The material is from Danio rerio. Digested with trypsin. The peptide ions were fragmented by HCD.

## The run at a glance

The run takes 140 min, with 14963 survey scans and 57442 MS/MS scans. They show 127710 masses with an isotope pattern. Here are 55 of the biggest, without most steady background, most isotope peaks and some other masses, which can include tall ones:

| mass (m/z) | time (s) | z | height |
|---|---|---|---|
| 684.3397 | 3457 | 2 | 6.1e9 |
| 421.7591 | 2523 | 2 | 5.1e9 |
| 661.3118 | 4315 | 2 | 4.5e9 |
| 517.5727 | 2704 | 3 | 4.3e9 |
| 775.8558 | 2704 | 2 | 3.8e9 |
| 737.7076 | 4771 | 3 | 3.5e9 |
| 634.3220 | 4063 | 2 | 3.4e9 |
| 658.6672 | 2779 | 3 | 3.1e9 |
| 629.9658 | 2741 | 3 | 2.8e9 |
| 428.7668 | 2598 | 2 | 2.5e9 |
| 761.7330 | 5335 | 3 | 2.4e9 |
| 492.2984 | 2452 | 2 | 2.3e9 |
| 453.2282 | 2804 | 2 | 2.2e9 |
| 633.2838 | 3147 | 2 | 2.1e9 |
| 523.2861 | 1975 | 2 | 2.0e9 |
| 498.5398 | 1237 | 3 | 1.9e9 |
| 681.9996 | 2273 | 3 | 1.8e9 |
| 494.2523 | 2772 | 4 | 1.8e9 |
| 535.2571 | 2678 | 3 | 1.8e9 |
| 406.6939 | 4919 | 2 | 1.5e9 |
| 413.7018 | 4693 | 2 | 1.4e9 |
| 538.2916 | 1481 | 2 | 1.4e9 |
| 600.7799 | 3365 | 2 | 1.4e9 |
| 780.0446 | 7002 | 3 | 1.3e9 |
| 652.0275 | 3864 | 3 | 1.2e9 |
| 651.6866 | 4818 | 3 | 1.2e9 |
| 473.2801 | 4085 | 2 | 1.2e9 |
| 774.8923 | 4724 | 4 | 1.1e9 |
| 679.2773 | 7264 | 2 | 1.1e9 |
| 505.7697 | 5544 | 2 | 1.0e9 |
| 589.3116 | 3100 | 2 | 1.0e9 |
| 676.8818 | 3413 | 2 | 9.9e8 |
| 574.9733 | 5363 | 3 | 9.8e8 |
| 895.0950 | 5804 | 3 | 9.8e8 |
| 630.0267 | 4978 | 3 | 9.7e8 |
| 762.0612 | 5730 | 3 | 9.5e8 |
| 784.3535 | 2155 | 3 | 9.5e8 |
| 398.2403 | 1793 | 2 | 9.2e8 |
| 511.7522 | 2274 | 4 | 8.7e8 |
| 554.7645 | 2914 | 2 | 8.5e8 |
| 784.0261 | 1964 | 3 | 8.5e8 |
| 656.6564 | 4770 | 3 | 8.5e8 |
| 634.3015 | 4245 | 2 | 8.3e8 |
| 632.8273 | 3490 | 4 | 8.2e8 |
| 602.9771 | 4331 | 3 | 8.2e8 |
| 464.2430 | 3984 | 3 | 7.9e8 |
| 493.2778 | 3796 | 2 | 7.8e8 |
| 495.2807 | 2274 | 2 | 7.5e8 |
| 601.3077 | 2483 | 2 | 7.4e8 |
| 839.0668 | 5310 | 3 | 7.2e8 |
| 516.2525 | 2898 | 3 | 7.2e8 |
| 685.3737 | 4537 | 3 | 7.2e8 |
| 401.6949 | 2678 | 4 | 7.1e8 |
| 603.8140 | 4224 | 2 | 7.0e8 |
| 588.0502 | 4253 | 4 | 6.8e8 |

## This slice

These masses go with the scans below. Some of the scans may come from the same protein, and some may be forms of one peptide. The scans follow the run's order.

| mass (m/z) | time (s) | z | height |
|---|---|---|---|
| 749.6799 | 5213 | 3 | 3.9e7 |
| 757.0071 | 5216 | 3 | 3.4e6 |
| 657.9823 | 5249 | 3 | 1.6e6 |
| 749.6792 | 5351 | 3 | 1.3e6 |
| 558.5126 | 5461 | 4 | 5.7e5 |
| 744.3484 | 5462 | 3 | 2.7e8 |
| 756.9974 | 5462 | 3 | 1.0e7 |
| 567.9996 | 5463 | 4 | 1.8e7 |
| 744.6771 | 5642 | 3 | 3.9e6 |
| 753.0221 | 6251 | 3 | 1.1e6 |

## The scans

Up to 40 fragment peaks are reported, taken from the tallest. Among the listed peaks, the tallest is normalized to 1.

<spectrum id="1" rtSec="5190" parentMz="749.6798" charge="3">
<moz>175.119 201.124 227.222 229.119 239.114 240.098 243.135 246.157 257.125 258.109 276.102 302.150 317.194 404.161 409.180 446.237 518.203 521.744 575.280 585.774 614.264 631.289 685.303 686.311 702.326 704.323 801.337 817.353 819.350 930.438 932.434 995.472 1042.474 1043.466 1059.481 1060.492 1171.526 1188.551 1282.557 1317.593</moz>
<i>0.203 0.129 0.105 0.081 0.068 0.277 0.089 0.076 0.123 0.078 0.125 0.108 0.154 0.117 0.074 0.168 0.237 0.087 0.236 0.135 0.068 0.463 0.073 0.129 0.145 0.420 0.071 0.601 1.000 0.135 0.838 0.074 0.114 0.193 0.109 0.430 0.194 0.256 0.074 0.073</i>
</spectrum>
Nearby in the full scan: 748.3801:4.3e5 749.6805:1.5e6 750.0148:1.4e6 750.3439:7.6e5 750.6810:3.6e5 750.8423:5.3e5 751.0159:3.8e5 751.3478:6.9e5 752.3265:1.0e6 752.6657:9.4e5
Call: M[Oxidation]QQNIADLEQQLDEEEAAR
Reliability: 0.99
Protein: Myosin-9 isoform X1 (myh9b, A0AC58J082)
Fragment ions: y(1) = 175.12, y(2) = 246.16, y(3) = 317.19, y(4) = 446.24, y(5) = 575.28, y(6) = 704.32, y(7) = 819.35, y(8) = 932.43, y(9) = 1060.49, y(10) = 1188.55, y(11) = 1317.59, b(2) = 276.10, b(3) = 404.16, b(4) = 518.20, b(5) = 631.29, b(6) = 702.33, b(7) = 817.35, b(8) = 930.44, b(9) = 1059.48, y(6)-H2O = 686.31, y(7)-H2O = 801.34, y(9)-H2O = 1042.47, y(9)-NH3 = 1043.47, y(9)-H2O(2+) = 521.74, y(10)-NH3 = 1171.53, y(10)-H2O(2+) = 585.77, b(5)-NH3 = 614.26, b(6)-NH3 = 685.30, int. DL-CO = 201.12, int. DL = 229.12, int. EQ-H2O = 240.10, int. LE = 243.14, int. QQ = 257.13, int. EQ = 258.11

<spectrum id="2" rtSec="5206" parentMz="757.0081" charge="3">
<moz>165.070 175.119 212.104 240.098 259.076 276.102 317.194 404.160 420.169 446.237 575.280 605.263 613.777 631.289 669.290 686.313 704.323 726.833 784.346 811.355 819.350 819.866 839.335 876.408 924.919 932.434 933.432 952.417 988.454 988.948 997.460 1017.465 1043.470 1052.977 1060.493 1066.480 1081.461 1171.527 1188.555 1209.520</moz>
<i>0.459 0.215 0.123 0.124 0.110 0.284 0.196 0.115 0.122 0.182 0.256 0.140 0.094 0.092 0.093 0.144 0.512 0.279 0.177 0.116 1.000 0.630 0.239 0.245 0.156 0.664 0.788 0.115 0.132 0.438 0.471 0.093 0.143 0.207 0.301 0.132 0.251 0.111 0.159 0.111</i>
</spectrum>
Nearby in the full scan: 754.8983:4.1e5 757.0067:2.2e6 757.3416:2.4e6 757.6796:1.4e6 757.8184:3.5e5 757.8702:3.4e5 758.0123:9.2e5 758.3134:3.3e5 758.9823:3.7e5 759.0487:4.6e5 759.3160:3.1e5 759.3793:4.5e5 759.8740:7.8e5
Compared with scan 1, the neutral mass is about 21.98 Da heavier. Shared peaks include that scan's y(3), y(4), y(5), y(6), y(7), y(8), y(9) and y(10). Shifted by that mass: that scan's b(7) to 839.34, b(8) to 952.42, b(9) to 1081.46.
Call: M[Oxidation]QQNIADLEQQLDEEEAAR and a sodium ion in place of a proton (+21.982 Da), position not fixed by the fragments
Reliability: 0.90
Protein: Myosin-9 isoform X1 (myh9b, A0AC58J082)
Fragment ions: y(1) = 175.12, y(3) = 317.19, y(4) = 446.24, y(5) = 575.28, y(6) = 704.32, y(7) = 819.35, y(8) = 932.43, y(9) = 1060.49, y(10) = 1188.56, y(13)(2+) = 784.35, y(14)(2+) = 819.87, y(15)(2+) = 876.41, y(16)(2+) = 933.43, y(17)(2+) = 997.46, b(2) = 276.10, b(3) = 404.16, b(5) = 631.29, b(7) = 839.34, b(8) = 952.42, b(9) = 1081.46, b(10) = 1209.52, y(6)-H2O = 686.31, y(9)-NH3 = 1043.47, y(10)-NH3 = 1171.53, y(14)-NH3(2+) = 811.36, y(16)-NH3(2+) = 924.92, y(17)-H2O(2+) = 988.45, y(17)-NH3(2+) = 988.95, y(18)-NH3(2+) = 1052.98, b(2)-CH4SO = 212.10, b(2)-NH3 = 259.08, b(9)-CH4SO = 1017.47

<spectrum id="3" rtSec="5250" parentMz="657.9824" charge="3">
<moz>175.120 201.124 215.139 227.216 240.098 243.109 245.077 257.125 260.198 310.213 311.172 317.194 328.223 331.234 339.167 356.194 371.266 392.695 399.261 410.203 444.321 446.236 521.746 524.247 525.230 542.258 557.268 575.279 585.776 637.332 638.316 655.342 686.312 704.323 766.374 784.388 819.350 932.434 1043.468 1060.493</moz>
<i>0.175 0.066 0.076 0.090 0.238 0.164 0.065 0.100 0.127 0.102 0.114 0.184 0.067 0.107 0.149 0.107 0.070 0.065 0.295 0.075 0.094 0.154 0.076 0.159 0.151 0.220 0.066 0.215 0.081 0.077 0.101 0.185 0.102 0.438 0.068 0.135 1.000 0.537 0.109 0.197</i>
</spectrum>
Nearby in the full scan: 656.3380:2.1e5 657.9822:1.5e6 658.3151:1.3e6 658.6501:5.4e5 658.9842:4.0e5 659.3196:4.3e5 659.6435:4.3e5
Compared with scan 1, this peptide measures about 275.09 Da lighter. Recurring here: that scan's y(1), y(3), y(4), y(5), y(6), y(7), y(8) and y(9). Shifted by that mass: scan 1's b(4) to 243.11 (b(2) here), b(5) to 356.19 (b(3) here), b(7) to 542.26 (b(5) here), b(8) to 655.34 (b(6) here), b(9) to 784.39 (b(7) here).
Call: QNIADLEQQLDEEEAAR
Reliability: 0.99
Protein: Myosin-9 isoform X1 (myh9b, A0AC58J082)
Fragment ions: y(1) = 175.12, y(3) = 317.19, y(4) = 446.24, y(5) = 575.28, y(6) = 704.32, y(7) = 819.35, y(8) = 932.43, y(9) = 1060.49, b(2) = 243.11, b(3) = 356.19, b(5) = 542.26, b(6) = 655.34, b(7) = 784.39, y(5)-H2O = 557.27, y(6)-H2O = 686.31, y(9)-NH3 = 1043.47, y(9)-H2O(2+) = 521.75, y(10)-H2O(2+) = 585.78, b(3)-NH3 = 339.17, b(4)-NH3 = 410.20, b(5)-H2O = 524.25, b(5)-NH3 = 525.23, b(6)-H2O = 637.33, b(6)-NH3 = 638.32, b(7)-H2O = 766.37, int. DE = 245.08, int. QQ = 257.13

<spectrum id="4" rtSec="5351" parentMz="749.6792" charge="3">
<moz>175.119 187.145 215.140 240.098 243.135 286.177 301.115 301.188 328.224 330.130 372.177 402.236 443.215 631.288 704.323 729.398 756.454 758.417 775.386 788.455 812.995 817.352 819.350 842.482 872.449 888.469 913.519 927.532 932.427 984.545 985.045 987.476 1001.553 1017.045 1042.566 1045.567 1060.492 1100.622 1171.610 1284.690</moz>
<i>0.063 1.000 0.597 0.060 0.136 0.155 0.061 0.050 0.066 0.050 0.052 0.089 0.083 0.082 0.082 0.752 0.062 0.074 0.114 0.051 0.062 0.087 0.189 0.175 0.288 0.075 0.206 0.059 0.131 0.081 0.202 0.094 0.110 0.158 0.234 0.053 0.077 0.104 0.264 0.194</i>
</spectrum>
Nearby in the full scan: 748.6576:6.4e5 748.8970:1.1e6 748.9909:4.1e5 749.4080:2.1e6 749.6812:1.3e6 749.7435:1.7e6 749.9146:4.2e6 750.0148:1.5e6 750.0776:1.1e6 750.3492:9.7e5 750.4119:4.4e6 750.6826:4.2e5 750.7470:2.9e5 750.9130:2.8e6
The same precursor as scan 1, but 3 min later. The peaks in common include scan 1's b(5), b(7), y(1), y(6), y(7), y(8) and y(9).
Call: M[Oxidation]QQNIADLEQQLDEEEAAR
Reliability: 0.90
Protein: Myosin-9 isoform X1 (myh9b, A0AC58J082)
Fragment ions: y(1) = 175.12, y(6) = 704.32, y(7) = 819.35, y(8) = 932.43, y(9) = 1060.49, b(5) = 631.29, b(7) = 817.35

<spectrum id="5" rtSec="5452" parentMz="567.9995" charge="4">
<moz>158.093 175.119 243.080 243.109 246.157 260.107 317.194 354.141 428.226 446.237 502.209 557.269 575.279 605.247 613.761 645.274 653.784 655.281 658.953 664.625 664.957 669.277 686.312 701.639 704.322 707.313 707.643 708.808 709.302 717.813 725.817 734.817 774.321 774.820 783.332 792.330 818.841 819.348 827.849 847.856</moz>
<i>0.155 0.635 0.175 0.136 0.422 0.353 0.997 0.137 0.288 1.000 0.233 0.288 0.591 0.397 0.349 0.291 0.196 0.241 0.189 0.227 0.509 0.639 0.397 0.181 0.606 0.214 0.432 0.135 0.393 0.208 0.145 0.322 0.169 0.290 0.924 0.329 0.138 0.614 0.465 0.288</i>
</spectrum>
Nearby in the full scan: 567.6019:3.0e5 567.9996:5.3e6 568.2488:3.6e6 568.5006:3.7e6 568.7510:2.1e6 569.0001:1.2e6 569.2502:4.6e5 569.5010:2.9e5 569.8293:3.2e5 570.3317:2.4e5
Against scan 1, this peptide measures about 21.95 Da heavier. Recurring here: scan 1's y(1), y(2), y(3), y(4), y(5), y(6) and y(7).
Call: MQQNIADLEQQLDEEEAAR and a calcium ion in place of two protons (+37.947 Da), position not fixed by the fragments
Reliability: 0.90
Protein: Myosin-9 isoform X1 (myh9b, A0AC58J082)
Fragment ions: y(1) = 175.12, y(2) = 246.16, y(3) = 317.19, y(4) = 446.24, y(5) = 575.28, y(6) = 704.32, y(7) = 819.35, y(12)(2+) = 734.82, y(13)(2+) = 792.33, y(14)(2+) = 827.85, b(2) = 260.11, b(4) = 502.21, y(1)-NH3 = 158.09, y(4)-H2O = 428.23, y(5)-H2O = 557.27, y(6)-H2O = 686.31, y(12)-H2O(2+) = 725.82, y(14)-H2O(2+) = 818.84, b(2)-NH3 = 243.08, int. QN = 243.11

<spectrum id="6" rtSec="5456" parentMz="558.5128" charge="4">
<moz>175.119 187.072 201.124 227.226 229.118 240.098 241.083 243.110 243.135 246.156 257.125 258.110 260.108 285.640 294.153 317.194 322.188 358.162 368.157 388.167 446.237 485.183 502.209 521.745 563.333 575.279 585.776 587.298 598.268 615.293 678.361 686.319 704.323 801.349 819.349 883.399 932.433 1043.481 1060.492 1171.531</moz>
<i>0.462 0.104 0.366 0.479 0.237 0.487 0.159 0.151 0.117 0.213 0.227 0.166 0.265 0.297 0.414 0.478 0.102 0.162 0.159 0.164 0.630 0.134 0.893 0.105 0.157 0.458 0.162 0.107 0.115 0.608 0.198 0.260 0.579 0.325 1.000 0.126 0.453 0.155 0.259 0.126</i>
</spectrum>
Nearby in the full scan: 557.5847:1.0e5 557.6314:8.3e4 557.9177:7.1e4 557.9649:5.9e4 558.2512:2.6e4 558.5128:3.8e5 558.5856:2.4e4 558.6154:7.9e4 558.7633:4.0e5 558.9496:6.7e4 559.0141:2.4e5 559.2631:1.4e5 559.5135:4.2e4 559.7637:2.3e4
Relative to scan 4, the neutral mass is about 15.99 Da lighter. Shared peaks include that scan's y(1), y(6), y(7), y(8) and y(9). Shifted by that mass: that scan's b(5) to 615.29, b(7) to 801.35.
Call: MQQNIADLEQQLDEEEAAR
Reliability: 0.99
Protein: Myosin-9 isoform X1 (myh9b, A0AC58J082)
Fragment ions: y(1) = 175.12, y(2) = 246.16, y(3) = 317.19, y(4) = 446.24, y(5) = 575.28, y(6) = 704.32, y(7) = 819.35, y(8) = 932.43, y(9) = 1060.49, b(2) = 260.11, b(3) = 388.17, b(4) = 502.21, b(5) = 615.29, b(7) = 801.35, b(9) = 1043.48, y(9)-H2O(2+) = 521.75, y(10)-H2O(2+) = 585.78, b(4)-NH3 = 485.18, b(5)-NH3 = 598.27, a(5) = 587.30, int. AD = 187.07, int. DL-CO = 201.12, int. DL = 229.12, int. EQ-H2O = 240.10, int. QN = 243.11, int. LE = 243.14, int. QQ = 257.13, int. EQ = 258.11, int. DLE = 358.16

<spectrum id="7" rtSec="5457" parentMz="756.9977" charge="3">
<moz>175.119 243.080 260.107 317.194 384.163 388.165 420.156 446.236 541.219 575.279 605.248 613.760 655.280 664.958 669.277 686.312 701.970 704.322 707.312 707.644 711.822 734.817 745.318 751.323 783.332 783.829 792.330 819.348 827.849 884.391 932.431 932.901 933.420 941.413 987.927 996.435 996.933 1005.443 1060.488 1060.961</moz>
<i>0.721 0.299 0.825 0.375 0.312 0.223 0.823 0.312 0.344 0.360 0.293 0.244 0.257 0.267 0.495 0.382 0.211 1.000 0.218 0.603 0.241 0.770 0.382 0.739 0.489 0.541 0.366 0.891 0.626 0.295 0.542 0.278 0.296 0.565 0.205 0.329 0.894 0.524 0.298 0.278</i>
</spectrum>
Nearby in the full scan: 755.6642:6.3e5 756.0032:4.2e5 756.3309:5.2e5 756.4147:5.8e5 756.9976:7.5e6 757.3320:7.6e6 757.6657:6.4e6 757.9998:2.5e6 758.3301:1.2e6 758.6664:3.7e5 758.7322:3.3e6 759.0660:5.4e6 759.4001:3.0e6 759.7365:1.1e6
Call: no reliable match

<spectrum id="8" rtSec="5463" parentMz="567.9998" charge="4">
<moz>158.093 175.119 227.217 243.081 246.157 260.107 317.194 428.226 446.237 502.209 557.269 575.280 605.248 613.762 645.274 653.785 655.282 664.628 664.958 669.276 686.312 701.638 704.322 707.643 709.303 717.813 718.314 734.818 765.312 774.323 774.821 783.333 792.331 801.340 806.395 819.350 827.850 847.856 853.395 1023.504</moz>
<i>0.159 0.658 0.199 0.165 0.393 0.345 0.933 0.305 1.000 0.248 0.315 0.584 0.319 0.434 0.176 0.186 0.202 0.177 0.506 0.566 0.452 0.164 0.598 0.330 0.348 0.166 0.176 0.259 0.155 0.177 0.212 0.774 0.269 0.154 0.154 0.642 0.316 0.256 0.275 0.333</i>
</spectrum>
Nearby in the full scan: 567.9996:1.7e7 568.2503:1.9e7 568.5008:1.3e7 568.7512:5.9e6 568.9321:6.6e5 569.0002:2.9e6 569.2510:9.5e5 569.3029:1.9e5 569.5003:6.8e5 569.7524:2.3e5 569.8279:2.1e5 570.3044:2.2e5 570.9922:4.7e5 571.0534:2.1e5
The same precursor as scan 5 and at about the same time. Shared peaks include scan 5's y(3), y(4), y(5), y(6), y(7), y(12)(2+), y(13)(2+) and y(14)(2+).
Call: MQQNIADLEQQLDEEEAAR with a calcium ion in place of two protons (+37.947 Da) (unlocalised)
Reliability: 0.90
Protein: Myosin-9 isoform X1 (myh9b, A0AC58J082)
Fragment ions: y(1) = 175.12, y(2) = 246.16, y(3) = 317.19, y(4) = 446.24, y(5) = 575.28, y(6) = 704.32, y(7) = 819.35, y(12)(2+) = 734.82, y(13)(2+) = 792.33, y(14)(2+) = 827.85, b(2) = 260.11, b(4) = 502.21, y(1)-NH3 = 158.09, y(4)-H2O = 428.23, y(5)-H2O = 557.27, y(6)-H2O = 686.31, y(11)-H2O(2+) = 669.28, b(2)-NH3 = 243.08

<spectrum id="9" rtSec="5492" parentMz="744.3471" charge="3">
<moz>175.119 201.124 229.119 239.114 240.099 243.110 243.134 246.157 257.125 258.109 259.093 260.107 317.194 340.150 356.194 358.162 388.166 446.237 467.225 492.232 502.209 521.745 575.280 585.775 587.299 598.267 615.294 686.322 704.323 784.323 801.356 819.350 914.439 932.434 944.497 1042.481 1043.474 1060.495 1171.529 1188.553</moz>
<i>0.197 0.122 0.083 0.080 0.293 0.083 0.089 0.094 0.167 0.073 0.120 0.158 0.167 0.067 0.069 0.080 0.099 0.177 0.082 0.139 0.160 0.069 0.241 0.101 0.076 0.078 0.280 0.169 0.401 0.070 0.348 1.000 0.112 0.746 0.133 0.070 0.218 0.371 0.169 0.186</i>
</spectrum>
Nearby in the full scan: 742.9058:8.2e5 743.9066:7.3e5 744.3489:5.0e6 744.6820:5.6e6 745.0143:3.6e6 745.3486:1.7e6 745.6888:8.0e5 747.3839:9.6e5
The same neutral mass as scan 6, at another charge. The peaks in common include that scan's y(2), y(3), y(4), y(5), y(6), y(7), y(8) and y(9).
Call: MQQNIADLEQQLDEEEAAR
Reliability: 0.99
Protein: Myosin-9 isoform X1 (myh9b, A0AC58J082)
Fragment ions: y(1) = 175.12, y(2) = 246.16, y(3) = 317.19, y(4) = 446.24, y(5) = 575.28, y(6) = 704.32, y(7) = 819.35, y(8) = 932.43, y(9) = 1060.50, y(10) = 1188.55, b(2) = 260.11, b(3) = 388.17, b(4) = 502.21, b(5) = 615.29, b(7) = 801.36, b(8) = 914.44, y(9)-H2O = 1042.48, y(9)-H2O(2+) = 521.75, y(10)-H2O(2+) = 585.78, b(5)-NH3 = 598.27, a(5) = 587.30, int. DL-CO = 201.12, int. DL = 229.12, int. EQ-H2O = 240.10, int. QN = 243.11, int. LE = 243.13, int. QQ = 257.13, int. EQ = 258.11, int. EE = 259.09, int. DLE-H2O = 340.15, int. QNI = 356.19, int. DLE = 358.16

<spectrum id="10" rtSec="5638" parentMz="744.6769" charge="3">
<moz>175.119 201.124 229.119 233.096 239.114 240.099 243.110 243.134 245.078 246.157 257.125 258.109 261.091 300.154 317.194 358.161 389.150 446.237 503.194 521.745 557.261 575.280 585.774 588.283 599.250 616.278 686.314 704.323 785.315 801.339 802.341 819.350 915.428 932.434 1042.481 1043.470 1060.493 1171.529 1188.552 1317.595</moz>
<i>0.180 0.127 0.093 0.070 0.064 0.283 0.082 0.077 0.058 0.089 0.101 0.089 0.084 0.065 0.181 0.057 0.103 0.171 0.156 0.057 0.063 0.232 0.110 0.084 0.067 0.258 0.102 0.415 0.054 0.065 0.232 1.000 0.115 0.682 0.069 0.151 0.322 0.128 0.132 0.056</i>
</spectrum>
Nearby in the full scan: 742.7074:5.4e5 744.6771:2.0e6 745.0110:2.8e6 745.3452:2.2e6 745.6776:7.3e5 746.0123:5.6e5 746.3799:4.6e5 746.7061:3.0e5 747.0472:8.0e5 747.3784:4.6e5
Compared with scan 6, this peptide measures about 0.99 Da heavier. The peaks in common include scan 6's y(2), y(3), y(4), y(5), y(6), y(7), y(8) and y(9). Moved by the same mass: that scan's b(2) to 261.09, b(3) to 389.15, b(4) to 503.19, b(5) to 616.28, b(7) to 802.34.
Call: MQ[Deamidated]QNIADLEQQLDEEEAAR
Reliability: 0.95
Protein: Myosin-9 isoform X1 (myh9b, A0AC58J082)
Fragment ions: y(1) = 175.12, y(2) = 246.16, y(3) = 317.19, y(4) = 446.24, y(5) = 575.28, y(6) = 704.32, y(7) = 819.35, y(8) = 932.43, y(9) = 1060.49, y(10) = 1188.55, y(11) = 1317.60, b(2) = 261.09, b(3) = 389.15, b(4) = 503.19, b(5) = 616.28, b(7) = 802.34, b(8) = 915.43, y(6)-H2O = 686.31, y(7)-H2O = 801.34, y(9)-H2O = 1042.48, y(9)-NH3 = 1043.47, y(9)-H2O(2+) = 521.75, y(10)-NH3 = 1171.53, y(10)-H2O(2+) = 585.77, b(5)-NH3 = 599.25, b(7)-NH3 = 785.32, a(2) = 233.10, a(5) = 588.28, int. DL-CO = 201.12, int. DL = 229.12, int. QN = 243.11, int. LE = 243.13, int. DE = 245.08, int. QQ = 257.13, int. Q[Deamidated]Q = 258.11, int. IAD = 300.15, int. DLE = 358.16

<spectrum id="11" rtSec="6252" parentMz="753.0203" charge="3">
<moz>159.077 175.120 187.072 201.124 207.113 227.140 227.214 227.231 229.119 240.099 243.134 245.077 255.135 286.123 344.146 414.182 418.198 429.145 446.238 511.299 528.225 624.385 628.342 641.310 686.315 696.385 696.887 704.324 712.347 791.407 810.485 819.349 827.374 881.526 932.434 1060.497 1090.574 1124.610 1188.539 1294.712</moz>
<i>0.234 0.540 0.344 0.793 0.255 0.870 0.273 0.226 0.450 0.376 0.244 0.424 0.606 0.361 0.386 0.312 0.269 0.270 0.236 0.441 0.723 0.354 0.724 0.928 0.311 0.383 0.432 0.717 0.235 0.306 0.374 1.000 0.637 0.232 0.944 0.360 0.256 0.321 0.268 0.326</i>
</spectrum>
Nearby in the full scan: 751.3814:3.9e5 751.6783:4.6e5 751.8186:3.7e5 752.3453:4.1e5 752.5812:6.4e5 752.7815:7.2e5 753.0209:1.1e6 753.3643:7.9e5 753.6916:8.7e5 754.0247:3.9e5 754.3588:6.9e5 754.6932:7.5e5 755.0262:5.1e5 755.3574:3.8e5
Compared with scan 6, the neutral mass is about 26.02 Da heavier. Shared peaks include that scan's y(1), y(4), y(6), y(7), y(8) and y(9). Shifted by that mass: scan 6's b(2) to 286.12, b(3) to 414.18, b(4) to 528.23, b(5) to 641.31, b(7) to 827.37.
Call: [Delta:H(2)C(2)]-MQQNIADLEQQLDEEEAAR
Reliability: 0.90
Protein: Myosin-9 isoform X1 (myh9b, A0AC58J082)
Fragment ions: y(1) = 175.12, y(4) = 446.24, y(6) = 704.32, y(7) = 819.35, y(8) = 932.43, y(9) = 1060.50, b(2) = 286.12, b(3) = 414.18, b(4) = 528.23, b(5) = 641.31, b(6) = 712.35, b(7) = 827.37, y(6)-H2O = 686.32, int. AD-CO = 159.08, int. AD = 187.07, int. DL-CO = 201.12, int. DL = 229.12, int. LE = 243.13, int. DE = 245.08

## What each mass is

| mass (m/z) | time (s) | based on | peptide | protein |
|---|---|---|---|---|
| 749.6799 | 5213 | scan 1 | M[Oxidation]QQNIADLEQQLDEEEAAR | myh9b |
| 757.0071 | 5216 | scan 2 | M[Oxidation]QQNIADLEQQLDEEEAAR, carrying a sodium ion in place of a proton (+21.982 Da) at an undetermined site | myh9b |
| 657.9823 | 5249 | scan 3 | QNIADLEQQLDEEEAAR | myh9b |
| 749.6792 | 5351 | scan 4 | M[Oxidation]QQNIADLEQQLDEEEAAR | myh9b |
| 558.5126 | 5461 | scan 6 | MQQNIADLEQQLDEEEAAR | myh9b |
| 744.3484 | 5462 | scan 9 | MQQNIADLEQQLDEEEAAR | myh9b |
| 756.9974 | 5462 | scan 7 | unknown | - |
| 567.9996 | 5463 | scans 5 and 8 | MQQNIADLEQQLDEEEAAR with a calcium ion in place of two protons (+37.947 Da) (unlocalised) | myh9b |
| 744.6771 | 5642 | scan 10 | MQ[Deamidated]QNIADLEQQLDEEEAAR | myh9b |
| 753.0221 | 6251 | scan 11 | [Delta:H(2)C(2)]-MQQNIADLEQQLDEEEAAR | myh9b |

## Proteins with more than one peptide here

- Scans 1, 2, 3, 4, 5, 6, 8, 9, 10 and 11: 2 peptides of Myosin-9 isoform X1 (myh9b, A0AC58J082). These scans cover residues 944-962 of its 1960 residues.